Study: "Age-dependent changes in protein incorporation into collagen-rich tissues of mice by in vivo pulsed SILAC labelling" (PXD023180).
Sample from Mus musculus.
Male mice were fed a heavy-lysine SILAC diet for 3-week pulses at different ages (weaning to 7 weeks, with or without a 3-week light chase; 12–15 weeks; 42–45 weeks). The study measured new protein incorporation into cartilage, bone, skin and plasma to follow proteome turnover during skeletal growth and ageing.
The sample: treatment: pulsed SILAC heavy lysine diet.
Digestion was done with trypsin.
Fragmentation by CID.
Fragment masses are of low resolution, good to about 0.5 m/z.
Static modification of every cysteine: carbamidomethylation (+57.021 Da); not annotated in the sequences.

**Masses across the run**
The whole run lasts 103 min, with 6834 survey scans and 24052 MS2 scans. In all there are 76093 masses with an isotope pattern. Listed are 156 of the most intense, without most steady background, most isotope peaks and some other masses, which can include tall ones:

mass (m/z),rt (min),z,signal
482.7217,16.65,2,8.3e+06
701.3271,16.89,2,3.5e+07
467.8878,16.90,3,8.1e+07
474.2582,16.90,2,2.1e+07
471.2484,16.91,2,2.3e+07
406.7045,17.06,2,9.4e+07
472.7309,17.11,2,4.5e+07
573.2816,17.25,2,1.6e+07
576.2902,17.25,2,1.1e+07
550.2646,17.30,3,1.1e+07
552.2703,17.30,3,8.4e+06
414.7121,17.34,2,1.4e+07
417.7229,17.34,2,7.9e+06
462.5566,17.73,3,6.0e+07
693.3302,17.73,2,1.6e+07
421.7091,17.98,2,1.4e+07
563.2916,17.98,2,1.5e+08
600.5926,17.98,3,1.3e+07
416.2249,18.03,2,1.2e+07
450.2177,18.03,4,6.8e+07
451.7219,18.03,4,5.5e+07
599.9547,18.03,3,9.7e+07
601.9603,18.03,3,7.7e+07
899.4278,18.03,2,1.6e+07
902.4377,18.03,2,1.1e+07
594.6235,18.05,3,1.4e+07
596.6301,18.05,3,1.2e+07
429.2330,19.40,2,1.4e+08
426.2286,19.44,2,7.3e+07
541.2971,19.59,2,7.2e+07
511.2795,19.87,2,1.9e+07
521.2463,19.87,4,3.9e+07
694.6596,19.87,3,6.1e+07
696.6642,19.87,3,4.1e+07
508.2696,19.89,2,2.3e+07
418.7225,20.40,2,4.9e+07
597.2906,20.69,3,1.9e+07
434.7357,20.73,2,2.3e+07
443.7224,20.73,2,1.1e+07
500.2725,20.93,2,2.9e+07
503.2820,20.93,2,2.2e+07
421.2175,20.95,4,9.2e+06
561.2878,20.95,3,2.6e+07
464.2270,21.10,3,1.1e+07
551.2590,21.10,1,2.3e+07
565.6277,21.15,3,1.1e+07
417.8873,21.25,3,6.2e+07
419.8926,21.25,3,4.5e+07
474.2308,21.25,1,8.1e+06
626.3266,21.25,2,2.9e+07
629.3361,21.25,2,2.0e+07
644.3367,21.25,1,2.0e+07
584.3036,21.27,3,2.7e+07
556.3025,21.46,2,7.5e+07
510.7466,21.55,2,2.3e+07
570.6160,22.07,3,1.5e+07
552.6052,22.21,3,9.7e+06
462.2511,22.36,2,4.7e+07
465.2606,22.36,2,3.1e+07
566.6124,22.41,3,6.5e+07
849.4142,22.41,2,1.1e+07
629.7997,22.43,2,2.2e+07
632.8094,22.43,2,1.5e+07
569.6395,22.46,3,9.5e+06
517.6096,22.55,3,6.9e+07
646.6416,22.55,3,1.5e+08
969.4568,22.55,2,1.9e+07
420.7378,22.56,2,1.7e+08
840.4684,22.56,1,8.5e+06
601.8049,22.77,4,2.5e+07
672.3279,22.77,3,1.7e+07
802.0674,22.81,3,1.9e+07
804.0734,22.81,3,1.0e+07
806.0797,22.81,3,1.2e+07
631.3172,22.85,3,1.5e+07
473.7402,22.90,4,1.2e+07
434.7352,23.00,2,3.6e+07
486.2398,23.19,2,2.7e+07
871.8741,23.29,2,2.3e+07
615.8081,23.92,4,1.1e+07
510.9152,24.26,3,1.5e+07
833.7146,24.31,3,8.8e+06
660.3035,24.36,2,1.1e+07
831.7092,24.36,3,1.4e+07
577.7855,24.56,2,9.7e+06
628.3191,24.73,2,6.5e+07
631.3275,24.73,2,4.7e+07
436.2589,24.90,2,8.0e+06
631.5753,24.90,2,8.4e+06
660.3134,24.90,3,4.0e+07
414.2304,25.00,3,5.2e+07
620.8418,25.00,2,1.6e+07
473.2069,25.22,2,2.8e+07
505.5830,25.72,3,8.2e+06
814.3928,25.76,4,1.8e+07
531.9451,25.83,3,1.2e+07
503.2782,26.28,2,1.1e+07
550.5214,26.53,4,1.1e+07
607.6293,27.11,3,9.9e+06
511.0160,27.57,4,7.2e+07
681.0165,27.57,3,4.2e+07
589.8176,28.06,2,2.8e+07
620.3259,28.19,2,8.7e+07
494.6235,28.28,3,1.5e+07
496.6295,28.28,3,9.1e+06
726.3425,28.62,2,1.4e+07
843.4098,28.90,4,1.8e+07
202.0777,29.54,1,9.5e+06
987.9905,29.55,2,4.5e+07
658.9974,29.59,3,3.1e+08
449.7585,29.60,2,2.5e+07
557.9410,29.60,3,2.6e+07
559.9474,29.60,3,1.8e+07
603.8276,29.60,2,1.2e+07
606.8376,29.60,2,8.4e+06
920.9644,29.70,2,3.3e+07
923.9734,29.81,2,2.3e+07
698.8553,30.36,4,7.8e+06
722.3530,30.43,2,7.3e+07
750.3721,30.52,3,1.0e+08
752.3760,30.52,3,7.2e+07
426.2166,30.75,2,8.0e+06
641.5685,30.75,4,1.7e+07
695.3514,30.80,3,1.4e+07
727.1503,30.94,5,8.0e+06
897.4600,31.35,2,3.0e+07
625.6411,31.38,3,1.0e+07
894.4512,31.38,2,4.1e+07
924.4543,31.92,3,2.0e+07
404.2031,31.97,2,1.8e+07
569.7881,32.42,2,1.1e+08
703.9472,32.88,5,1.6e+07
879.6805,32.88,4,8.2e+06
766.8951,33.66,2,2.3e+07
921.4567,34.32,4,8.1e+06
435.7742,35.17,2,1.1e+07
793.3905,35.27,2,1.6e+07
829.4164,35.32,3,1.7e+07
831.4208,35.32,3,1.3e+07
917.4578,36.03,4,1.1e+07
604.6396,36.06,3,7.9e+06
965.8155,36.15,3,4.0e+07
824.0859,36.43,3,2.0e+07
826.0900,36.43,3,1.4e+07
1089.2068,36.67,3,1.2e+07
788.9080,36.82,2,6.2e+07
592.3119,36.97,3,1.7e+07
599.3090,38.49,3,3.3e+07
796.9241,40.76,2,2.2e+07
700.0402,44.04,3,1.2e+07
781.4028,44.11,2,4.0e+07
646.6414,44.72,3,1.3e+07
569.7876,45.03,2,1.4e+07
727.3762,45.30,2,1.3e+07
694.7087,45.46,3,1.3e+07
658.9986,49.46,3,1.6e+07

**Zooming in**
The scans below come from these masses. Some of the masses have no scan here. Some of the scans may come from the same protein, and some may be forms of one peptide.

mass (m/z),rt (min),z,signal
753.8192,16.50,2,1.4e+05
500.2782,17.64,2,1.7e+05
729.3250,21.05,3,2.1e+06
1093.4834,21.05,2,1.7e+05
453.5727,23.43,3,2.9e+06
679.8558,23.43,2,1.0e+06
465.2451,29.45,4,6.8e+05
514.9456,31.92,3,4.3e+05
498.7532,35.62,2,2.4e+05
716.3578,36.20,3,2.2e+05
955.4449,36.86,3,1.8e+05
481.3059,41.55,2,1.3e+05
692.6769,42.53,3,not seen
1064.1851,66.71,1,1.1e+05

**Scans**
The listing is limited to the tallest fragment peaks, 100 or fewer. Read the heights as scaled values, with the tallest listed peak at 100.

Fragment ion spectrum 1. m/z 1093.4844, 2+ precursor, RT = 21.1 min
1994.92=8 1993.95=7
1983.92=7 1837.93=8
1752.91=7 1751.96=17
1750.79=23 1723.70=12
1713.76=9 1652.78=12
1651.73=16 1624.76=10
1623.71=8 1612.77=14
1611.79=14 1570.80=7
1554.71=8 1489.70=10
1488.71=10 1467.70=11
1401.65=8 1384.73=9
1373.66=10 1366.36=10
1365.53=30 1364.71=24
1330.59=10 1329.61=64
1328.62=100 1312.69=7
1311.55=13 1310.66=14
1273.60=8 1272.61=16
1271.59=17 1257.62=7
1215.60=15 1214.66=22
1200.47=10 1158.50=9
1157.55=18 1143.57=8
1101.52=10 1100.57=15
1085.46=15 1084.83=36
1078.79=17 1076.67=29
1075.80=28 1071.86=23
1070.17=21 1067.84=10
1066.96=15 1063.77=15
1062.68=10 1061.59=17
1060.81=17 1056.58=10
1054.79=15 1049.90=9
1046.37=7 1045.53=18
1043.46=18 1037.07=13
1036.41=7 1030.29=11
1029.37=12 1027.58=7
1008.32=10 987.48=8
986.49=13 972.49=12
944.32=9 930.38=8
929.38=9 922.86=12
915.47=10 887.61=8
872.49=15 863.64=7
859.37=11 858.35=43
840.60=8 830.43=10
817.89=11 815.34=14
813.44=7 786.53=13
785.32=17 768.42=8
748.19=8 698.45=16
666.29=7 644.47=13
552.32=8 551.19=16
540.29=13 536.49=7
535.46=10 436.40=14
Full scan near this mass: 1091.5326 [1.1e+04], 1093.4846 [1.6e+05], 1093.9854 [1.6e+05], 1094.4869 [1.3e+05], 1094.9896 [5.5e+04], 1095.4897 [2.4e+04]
Best hit: GGGGGGGGTGSRGGGGGGGGSSYVSSSR - 0.99
From: Keratin, type II cytoskeletal 1b (Krt77, Q6IFZ6) (or a close relative)
Identified fragments:
  535.46 y5
  540.29 b9-H2O
  698.45 y6
  768.42 y7-NH3
  785.32 y7
  830.43 a12
  840.60 b12-H2O
  858.35 b12
  859.37 b12 iso1
  872.49 y8
  887.61 a13
  915.47 b13
  929.38 y9
  972.49 b14
  986.49 y10
  987.48 y10 iso1
  1027.58 y26-H2O(2+)
  1029.37 b15
  1036.41 y26(2+)
  1043.46 y11
  1084.83 prec-H2O(2+)
  1100.57 y12
  1101.52 y12 iso1
  1143.57 b17
  1157.55 y13
  1158.50 y13 iso1
  1200.47 b18
  1214.66 y14
  1215.60 y14 iso1
  1257.62 b19
  1271.59 y15
  1272.61 y15 iso1
  1328.62 y16
  1329.61 y16 iso1
  1373.66 a21
  1401.65 b21
  1467.70 y17-NH3
  1488.71 b22
  1489.70 b22 iso1
  1554.71 y18-NH3
  1611.79 y19-NH3
  1612.77 y19-NH3 iso1
  1623.71 a23
  1651.73 b23
  1652.78 b23 iso1
  1750.79 b24
  1751.96 b24 iso1
  1837.93 b25
  1983.92 a27
  1993.95 b27-H2O
  1994.92 b27-H2O iso1

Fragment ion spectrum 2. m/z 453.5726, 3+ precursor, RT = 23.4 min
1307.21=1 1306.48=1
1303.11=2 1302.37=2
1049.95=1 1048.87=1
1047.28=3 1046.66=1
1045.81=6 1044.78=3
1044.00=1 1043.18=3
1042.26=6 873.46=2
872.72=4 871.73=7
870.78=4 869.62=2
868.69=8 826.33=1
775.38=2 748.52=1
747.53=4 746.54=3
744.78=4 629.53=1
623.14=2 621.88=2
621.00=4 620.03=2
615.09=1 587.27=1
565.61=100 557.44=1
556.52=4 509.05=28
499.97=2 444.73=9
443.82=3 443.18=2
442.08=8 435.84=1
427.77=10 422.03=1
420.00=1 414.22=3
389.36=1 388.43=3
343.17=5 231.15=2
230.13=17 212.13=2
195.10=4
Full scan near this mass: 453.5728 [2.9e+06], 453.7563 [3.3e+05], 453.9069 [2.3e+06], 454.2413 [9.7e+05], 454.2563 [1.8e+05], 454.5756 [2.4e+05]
Best hit: TQILQTSTHSSR - 0.99
From: Keratin, type II cytoskeletal 1b (Krt77, Q6IFZ6) (or a close relative)
Identified fragments:
  212.13 b2-H2O
  230.13 b2
  388.43 y7(2+)
  509.05 y9(2+)
  565.61 y10(2+)
  775.38 y7
  873.46 b8

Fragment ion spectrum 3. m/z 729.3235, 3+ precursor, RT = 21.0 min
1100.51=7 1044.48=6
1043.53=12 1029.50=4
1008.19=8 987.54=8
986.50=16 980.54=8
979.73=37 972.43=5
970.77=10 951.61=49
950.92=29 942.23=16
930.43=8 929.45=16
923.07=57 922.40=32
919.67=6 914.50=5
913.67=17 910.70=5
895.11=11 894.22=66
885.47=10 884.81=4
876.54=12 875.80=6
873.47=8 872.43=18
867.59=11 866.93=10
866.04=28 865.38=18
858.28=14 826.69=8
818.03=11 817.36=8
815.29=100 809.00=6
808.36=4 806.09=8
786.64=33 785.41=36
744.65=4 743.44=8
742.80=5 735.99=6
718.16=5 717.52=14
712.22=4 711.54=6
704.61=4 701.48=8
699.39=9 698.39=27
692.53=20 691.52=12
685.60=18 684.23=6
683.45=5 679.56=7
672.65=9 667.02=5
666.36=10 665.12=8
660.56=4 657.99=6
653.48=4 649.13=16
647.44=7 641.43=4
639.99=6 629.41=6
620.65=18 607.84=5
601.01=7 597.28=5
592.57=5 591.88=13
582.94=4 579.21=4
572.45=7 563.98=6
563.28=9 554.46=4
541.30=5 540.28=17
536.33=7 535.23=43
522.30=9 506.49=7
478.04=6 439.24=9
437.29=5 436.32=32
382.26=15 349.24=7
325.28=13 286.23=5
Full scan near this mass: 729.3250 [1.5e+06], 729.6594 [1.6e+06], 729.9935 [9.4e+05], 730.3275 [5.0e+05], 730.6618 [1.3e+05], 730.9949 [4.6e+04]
The same neutral mass as scan 1, at another charge and at about the same time. Recurring here: that scan's y5, y6, y7, y8, y9, y10, y11 and y12.
Best hit: GGGGGGGGTGSRGGGGGGGGSSYVSSSR - 0.99
From: Keratin, type II cytoskeletal 1b (Krt77, Q6IFZ6) (or a close relative)
Identified fragments:
  286.23 b5
  349.24 y3
  436.32 y4
  437.29 y4 iso1
  439.24 b8-H2O
  522.30 y11(2+)
  535.23 y5
  536.33 y5 iso1
  540.28 b9-H2O
  541.30 b9-H2O iso1
  563.28 b17-H2O(2+)
  591.88 b18-H2O(2+)
  597.28 b10-H2O
  607.84 y14(2+)
  629.41 b19(2+)
  672.65 y25(3+)
  692.53 b21-H2O(2+)
  698.39 y6
  699.39 y6 iso1
  701.48 b21(2+)
  785.41 y7
  806.09 y19-H2O(2+)
  815.29 y19(2+)
  858.28 b12
  865.38 y20(2+)
  872.43 y8
  873.47 y8 iso1
  894.22 y21(2+)
  922.40 y22(2+)
  929.45 y9
  930.43 y9 iso1
  950.92 y23(2+)
  972.43 b14
  979.73 y24(2+)
  986.50 y10
  987.54 y10 iso1
  1008.19 y25(2+)
  1029.50 b15
  1043.53 y11
  1044.48 y11 iso1
  1100.51 y12

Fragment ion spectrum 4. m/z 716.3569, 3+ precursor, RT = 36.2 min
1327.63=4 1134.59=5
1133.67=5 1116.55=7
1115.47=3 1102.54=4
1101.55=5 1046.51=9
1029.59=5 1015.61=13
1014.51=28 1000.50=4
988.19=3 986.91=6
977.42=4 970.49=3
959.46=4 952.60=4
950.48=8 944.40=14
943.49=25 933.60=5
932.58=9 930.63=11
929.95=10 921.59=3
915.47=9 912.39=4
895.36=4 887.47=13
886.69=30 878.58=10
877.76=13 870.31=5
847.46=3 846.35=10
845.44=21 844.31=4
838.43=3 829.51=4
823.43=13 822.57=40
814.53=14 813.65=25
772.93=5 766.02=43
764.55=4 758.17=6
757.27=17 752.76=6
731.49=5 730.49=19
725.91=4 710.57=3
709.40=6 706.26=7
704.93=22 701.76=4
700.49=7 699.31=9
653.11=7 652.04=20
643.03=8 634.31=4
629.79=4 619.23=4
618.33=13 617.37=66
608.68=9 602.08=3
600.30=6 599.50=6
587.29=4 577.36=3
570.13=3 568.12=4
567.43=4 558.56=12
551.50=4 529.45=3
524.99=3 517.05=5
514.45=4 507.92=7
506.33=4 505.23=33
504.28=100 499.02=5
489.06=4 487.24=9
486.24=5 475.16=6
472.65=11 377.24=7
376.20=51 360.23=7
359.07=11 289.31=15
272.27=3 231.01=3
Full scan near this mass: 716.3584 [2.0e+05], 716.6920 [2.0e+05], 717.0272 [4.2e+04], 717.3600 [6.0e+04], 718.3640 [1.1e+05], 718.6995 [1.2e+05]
Best hit: TEELNKEVASNSDLIQSNR - 0.99
From: Keratin, type I cytoskeletal 16 (Krt16, Q9Z2K1) (or a close relative)
Identified fragments:
  289.31 y2
  376.20 y3
  377.24 y3 iso1
  486.24 y4-H2O
  487.24 y4-NH3
  504.28 y4
  505.23 y4 iso1
  507.92 b9(2+)
  567.43 y10(2+)
  587.29 b5
  608.68 b11(2+)
  617.37 y5
  618.33 y5 iso1
  652.04 b12(2+)
  709.40 b13(2+)
  730.49 y6
  731.49 y6 iso1
  766.02 b14(2+)
  813.65 b15-H2O(2+)
  822.57 b15(2+)
  845.44 y7
  846.35 y7 iso1
  886.69 b16(2+)
  915.47 y8-NH3 or a8
  929.95 b17(2+)
  932.58 y8
  933.60 y8 iso1
  943.49 b8
  944.40 b8 iso1
  1014.51 b9
  1015.61 b9 iso1
  1046.51 y9
  1101.55 b10
  1133.67 y10

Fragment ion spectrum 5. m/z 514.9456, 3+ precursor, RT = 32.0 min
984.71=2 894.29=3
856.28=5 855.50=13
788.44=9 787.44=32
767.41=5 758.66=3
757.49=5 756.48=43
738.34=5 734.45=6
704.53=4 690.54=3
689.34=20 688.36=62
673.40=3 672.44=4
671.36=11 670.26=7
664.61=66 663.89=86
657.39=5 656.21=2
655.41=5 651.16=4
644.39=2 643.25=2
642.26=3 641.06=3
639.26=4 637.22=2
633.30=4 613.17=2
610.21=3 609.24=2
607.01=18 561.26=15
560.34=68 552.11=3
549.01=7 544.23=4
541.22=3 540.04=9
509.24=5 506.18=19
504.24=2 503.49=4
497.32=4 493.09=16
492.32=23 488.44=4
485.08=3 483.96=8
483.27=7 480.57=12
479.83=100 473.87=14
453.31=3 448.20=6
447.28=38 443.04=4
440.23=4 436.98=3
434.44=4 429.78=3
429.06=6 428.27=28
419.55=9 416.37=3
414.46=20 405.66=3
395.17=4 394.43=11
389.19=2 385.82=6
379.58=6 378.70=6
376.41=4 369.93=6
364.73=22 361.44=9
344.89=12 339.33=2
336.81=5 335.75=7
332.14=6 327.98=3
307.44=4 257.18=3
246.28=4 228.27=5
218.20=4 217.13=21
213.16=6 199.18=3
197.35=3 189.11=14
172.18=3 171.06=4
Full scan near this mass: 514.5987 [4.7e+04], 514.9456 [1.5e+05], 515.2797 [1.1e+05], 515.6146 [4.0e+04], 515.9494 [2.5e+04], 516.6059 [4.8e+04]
Best hit: SENGRLVVQIDNAK - 0.99
From: Keratin, type I cuticular Ha3-II (Krt33b, Q61897) (or a close relative)
Identified fragments:
  189.11 a2
  217.13 b2
  332.14 y3
  344.89 y6(2+)
  394.43 y7(2+)
  428.27 b8(2+)
  447.28 y4
  448.20 y4 iso1
  492.32 b9(2+)
  540.04 b10-H2O(2+)
  544.23 b5
  560.34 y5
  561.26 y5 iso1
  607.01 y11(2+)
  657.39 b6
  671.36 y6-NH3
  672.44 y6-NH3 iso1
  688.36 y6
  689.34 y6 iso1
  756.48 b7
  757.49 b7 iso1
  787.44 y7
  788.44 y7 iso1
  855.50 b8

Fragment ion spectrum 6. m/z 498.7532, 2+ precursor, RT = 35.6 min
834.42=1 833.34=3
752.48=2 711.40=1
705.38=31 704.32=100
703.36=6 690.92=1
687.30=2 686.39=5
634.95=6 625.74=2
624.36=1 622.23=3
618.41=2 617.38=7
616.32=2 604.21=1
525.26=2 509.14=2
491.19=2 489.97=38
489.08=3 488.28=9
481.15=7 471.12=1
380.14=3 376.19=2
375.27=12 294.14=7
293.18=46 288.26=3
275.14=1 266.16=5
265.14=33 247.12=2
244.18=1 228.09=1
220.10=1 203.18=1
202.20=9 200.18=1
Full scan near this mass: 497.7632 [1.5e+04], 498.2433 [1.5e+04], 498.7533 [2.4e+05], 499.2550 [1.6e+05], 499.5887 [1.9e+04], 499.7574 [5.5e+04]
Best hit: YESELSLR - 0.99
From: Keratin, type I cuticular Ha3-II (Krt33b, Q61897) (or a close relative)
Identified fragments:
  265.14 a2
  288.26 y2
  293.18 b2
  375.27 y3
  376.19 y3 iso1
  380.14 b3
  481.15 a4
  488.28 y4
  489.08 y4 iso1
  489.97 prec-H2O(2+)
  617.38 y5
  618.41 y5 iso1
  622.23 b5
  686.39 y6-H2O
  704.32 y6
  705.38 y6 iso1
  833.34 y7
  834.42 y7 iso1

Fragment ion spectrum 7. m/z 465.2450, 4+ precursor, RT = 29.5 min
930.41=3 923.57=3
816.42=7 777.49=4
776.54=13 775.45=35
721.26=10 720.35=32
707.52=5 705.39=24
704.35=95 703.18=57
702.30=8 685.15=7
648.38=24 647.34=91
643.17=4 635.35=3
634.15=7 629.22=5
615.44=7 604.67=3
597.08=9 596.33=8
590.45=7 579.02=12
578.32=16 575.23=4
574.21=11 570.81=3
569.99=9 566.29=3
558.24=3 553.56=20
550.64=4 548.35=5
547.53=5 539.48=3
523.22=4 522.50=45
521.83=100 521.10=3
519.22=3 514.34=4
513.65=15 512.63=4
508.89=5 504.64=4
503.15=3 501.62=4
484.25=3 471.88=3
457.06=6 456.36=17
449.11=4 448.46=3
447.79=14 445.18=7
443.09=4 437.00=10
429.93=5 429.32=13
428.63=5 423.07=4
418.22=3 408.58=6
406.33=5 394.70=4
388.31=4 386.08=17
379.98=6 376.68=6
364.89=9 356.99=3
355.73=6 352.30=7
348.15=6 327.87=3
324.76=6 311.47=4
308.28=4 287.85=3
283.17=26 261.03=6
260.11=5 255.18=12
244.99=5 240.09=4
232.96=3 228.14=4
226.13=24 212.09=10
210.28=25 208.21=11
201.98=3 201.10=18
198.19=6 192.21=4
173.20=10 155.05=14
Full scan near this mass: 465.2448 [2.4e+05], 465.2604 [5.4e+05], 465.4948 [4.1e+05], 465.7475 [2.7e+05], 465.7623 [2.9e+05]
Best hit: not identified

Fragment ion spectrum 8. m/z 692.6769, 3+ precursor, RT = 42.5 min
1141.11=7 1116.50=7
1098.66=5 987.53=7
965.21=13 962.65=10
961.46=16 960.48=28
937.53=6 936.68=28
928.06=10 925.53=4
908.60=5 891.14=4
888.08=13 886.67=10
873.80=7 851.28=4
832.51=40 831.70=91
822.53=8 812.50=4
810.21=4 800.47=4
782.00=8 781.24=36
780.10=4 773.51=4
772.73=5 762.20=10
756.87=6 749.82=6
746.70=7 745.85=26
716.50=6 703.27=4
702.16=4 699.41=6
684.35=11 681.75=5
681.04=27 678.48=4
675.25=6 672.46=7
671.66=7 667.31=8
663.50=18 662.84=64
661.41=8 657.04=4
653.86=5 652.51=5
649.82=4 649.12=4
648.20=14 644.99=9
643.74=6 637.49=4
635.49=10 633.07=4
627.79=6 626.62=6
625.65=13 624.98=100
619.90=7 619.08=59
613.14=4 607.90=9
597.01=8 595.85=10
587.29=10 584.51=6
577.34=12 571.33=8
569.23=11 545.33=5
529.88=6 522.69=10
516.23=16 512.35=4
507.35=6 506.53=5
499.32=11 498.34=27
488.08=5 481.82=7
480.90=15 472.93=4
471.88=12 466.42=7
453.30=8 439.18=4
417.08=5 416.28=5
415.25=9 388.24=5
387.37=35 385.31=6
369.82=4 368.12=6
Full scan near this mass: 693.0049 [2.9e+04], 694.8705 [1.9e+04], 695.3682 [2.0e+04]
Best hit: FGPLTAEGITEPTNAADHTK(+6) - 0.90
From: Tenascin XB (Tnxb, A0A5F8MPH8)
Identified fragments:
  387.37 b8(2+)
  415.25 b4
  480.90 y9(2+)
  498.34 b5-H2O
  499.32 b5-H2O iso1
  516.23 b5
  569.23 b6-H2O
  577.34 y5
  587.29 b6
  595.85 y11(2+)
  624.98 y18(3+)
  648.20 y6
  649.12 y6 iso1
  681.04 y13(2+)
  745.85 y14(2+)
  762.20 y7
  781.24 y15(2+)
  831.70 y16(2+)
  888.08 y17(2+)
  936.68 y18(2+)
  960.48 y9
  961.46 y9 iso1
  965.21 y19(2+)
  987.53 b10
  1116.50 b11

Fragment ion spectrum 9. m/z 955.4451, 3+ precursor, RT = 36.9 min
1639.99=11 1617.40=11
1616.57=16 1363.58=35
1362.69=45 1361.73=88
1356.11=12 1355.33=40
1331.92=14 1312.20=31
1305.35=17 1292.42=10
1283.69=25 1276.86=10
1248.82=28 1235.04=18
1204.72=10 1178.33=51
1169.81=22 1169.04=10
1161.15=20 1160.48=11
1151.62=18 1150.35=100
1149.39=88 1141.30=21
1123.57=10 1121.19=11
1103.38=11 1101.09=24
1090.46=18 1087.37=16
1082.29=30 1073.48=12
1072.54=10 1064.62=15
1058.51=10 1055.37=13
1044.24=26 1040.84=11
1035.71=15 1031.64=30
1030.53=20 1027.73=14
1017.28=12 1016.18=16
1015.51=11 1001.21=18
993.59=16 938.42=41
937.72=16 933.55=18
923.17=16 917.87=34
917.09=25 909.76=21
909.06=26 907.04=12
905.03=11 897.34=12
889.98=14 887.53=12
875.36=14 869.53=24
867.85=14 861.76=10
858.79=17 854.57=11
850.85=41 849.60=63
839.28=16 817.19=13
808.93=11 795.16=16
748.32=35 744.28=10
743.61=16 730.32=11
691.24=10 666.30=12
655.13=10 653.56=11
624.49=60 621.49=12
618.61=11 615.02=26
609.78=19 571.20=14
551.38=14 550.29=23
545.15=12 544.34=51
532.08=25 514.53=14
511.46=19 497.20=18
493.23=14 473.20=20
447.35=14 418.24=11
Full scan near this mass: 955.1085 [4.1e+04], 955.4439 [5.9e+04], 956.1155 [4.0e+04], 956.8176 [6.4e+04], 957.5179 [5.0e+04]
Best hit: no reliable match

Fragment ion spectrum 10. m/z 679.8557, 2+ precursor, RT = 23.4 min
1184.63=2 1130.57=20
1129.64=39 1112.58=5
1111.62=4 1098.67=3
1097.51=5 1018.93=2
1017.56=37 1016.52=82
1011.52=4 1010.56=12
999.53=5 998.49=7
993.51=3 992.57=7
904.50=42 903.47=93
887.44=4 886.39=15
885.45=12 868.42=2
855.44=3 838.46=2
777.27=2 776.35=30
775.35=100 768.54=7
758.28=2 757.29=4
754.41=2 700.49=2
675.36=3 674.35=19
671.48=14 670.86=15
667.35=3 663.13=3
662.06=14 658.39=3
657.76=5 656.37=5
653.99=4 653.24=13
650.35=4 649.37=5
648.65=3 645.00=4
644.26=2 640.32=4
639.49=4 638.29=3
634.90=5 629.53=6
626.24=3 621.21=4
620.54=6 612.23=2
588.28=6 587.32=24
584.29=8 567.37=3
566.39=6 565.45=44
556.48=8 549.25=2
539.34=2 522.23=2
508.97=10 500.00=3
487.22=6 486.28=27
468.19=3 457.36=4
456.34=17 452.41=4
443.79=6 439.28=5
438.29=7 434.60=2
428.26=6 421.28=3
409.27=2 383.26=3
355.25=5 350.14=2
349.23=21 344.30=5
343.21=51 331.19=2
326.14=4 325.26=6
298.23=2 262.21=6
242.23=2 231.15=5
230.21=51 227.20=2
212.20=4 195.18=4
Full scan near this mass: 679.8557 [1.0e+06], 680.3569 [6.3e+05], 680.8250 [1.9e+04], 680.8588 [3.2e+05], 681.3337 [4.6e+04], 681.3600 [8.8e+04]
Same neutral mass as scan 2, at another charge and at about the same time. The peaks in common include scan 2's b2, y7, y9(2+) and y10(2+).
Best hit: TQILQTSTHSSR - 0.99
From: Keratin, type II cytoskeletal 1b (Krt77, Q6IFZ6) (or a close relative)
Identified fragments:
  212.20 b2-H2O
  230.21 b2
  262.21 y2
  325.26 b3-H2O
  331.19 y3-H2O
  343.21 b3
  349.23 y3
  350.14 y3 iso1
  438.29 b4-H2O
  456.34 b4
  457.36 b4 iso1
  486.28 y4
  487.22 y4 iso1
  508.97 y9(2+)
  556.48 y10-H2O(2+) or a5
  565.45 y10(2+)
  584.29 b5
  587.32 y5
  588.28 y5 iso1
  656.37 y6-H2O
  667.35 b6-H2O
  670.86 prec-H2O(2+)
  674.35 y6
  675.36 y6 iso1
  754.41 b7-H2O
  775.35 y7
  776.35 y7 iso1
  855.44 b8-H2O
  885.45 y8-H2O
  886.39 y8-NH3
  887.44 y8-NH3 iso1
  903.47 y8
  904.50 y8 iso1
  992.57 b9-H2O
  998.49 y9-H2O
  1010.56 b9
  1011.52 b9 iso1
  1016.52 y9
  1017.56 y9 iso1
  1097.51 b10
  1098.67 b10 iso1
  1111.62 y10-H2O
  1112.58 y10-NH3
  1129.64 y10
  1130.57 y10 iso1
  1184.63 b11

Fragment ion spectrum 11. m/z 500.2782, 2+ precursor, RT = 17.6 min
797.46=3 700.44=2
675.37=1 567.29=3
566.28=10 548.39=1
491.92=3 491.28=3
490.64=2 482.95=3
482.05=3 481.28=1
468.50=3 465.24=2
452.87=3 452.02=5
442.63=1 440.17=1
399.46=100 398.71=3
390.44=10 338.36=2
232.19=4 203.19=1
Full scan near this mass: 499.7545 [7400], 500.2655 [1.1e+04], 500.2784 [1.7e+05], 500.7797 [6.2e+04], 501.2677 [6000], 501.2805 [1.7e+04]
Best hit: SDPK(+6)TGTGPK(+6) - 0.80 / something unlisted - 0.20
From: Procollagen C-endopeptidase enhancer 1 (Pcolce, Q61398), if the peptide is right
Identified fragments:
  232.19 y2-H2O
  390.44 y8-H2O(2+)
  399.46 y8(2+)
  491.28 prec-H2O(2+)
  566.28 y6
  567.29 y6 iso1
  700.44 y7
  797.46 y8

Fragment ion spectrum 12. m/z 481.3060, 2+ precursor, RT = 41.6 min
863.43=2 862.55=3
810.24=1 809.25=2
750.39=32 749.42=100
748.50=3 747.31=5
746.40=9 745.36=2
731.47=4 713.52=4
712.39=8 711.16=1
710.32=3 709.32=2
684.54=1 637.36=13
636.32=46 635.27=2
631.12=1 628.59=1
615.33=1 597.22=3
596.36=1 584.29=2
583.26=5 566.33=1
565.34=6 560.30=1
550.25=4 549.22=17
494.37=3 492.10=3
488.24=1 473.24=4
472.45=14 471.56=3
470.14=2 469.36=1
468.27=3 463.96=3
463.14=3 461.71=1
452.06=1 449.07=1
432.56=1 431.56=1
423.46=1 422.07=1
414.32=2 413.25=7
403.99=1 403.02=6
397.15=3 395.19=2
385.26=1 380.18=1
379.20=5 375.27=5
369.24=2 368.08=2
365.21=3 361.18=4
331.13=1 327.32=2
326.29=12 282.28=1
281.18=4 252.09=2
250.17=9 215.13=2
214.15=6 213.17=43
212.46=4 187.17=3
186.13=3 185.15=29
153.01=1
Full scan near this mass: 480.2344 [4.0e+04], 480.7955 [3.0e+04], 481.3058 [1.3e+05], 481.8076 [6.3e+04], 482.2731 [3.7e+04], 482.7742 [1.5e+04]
Best hit: VLISGLEPK(+6) - 0.99
From: Tenascin XB (Tnxb, A0A5F8MPH8)
Identified fragments:
  185.15 a2
  213.17 b2
  250.17 y2
  326.29 b3
  361.18 y3-H2O
  375.27 y7(2+)
  379.20 y3
  380.18 y3 iso1
  395.19 b4-H2O
  413.25 b4
  414.32 b4 iso1
  472.45 prec-H2O(2+)
  549.22 y5
  550.25 y5 iso1
  565.34 b6-H2O
  566.33 b6-H2O iso1
  583.26 b6
  584.29 b6 iso1
  636.32 y6
  637.36 y6 iso1
  712.39 b7
  713.52 b7 iso1
  731.47 y7-H2O
  749.42 y7
  750.39 y7 iso1
  862.55 y8
  863.43 y8 iso1

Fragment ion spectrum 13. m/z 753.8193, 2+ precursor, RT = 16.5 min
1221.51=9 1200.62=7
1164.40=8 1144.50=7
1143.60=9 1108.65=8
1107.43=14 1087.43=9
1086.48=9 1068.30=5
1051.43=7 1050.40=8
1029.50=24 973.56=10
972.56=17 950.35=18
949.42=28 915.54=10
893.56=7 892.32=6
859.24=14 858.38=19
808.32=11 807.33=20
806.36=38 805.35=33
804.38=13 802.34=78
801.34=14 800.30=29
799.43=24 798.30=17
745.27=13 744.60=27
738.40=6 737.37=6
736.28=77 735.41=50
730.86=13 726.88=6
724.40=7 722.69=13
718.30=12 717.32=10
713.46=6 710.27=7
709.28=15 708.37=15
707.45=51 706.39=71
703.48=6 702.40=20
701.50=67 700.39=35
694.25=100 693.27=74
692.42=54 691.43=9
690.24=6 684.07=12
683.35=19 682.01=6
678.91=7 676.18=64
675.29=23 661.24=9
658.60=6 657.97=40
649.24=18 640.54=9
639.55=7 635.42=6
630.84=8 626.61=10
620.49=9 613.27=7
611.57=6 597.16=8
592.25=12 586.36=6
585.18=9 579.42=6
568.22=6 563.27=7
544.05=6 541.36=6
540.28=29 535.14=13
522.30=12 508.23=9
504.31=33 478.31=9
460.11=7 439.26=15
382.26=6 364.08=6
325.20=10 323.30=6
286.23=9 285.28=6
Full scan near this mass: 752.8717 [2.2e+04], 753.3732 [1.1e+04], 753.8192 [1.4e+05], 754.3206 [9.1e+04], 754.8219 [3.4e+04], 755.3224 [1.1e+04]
Relative to scan 3, this peptide measures about 679.32 Da lighter. Recurring here: scan 3's b5, b12, b14, b15 and b21(2+). Shifted by that mass: that scan's y11 to 364.08 (y5 here).
Best hit: GGGGGGGGTGSRGGGGGGGGSS - 0.99
From: Keratin, type II cytoskeletal 1b (Krt77, Q6IFZ6) (or a close relative)
Identified fragments:
  286.23 b5
  325.20 b6-H2O
  364.08 y5
  382.26 b7-H2O
  439.26 b8-H2O
  460.11 y7-H2O
  478.31 y7
  535.14 y8
  540.28 b9-H2O
  541.36 b9-H2O iso1
  592.25 y9
  597.16 b10-H2O
  649.24 y10
  657.97 b20(2+)
  701.50 b21(2+)
  805.35 y11
  858.38 b12
  892.32 y12
  915.54 b13
  949.42 y13
  950.35 y13 iso1
  972.56 b14
  973.56 b14 iso1
  1029.50 b15
  1050.40 y14
  1051.43 y14 iso1
  1086.48 b16
  1107.43 y15
  1143.60 b17
  1144.50 b17 iso1
  1164.40 y16
  1200.62 b18
  1221.51 y17

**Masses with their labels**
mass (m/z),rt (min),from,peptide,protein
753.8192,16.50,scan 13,GGGGGGGGTGSRGGGGGGGGSS,Krt77 (or a close relative)
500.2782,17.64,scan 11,SDPK(+6)TGTGPK(+6) (uncertain),"Pcolce, if the peptide is right"
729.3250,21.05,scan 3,GGGGGGGGTGSRGGGGGGGGSSYVSSSR,Krt77 (or a close relative)
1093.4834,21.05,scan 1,GGGGGGGGTGSRGGGGGGGGSSYVSSSR,Krt77 (or a close relative)
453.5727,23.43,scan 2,TQILQTSTHSSR,Krt77 (or a close relative)
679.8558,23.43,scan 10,TQILQTSTHSSR,Krt77 (or a close relative)
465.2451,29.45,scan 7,no label,-
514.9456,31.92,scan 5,SENGRLVVQIDNAK,Krt33b (or a close relative)
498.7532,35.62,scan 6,YESELSLR,Krt33b (or a close relative)
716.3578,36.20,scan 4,TEELNKEVASNSDLIQSNR,Krt16 (or a close relative)
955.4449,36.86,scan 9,no label,-
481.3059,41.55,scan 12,VLISGLEPK(+6),Tnxb
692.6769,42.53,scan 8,FGPLTAEGITEPTNAADHTK(+6),Tnxb
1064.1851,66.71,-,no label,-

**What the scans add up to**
- Scans 1, 2, 3, 10 and 13: 3 peptides of Keratin, type II cytoskeletal 1b (Krt77, Q6IFZ6). These scans cover residues 515-542 and 556-567 of its 572 residues.
- Scans 5 and 6: 2 peptides of Keratin, type I cuticular Ha3-II (Krt33b, Q61897). These scans cover residues 122-135 and 145-152 of its 404 residues. 1 of the peptides could also come from a close relative.
- Scans 8 and 12: 2 peptides of Tenascin XB (Tnxb, A0A5F8MPH8). These scans cover residues 2073-2092 and 3721-3729 of its 4356 residues.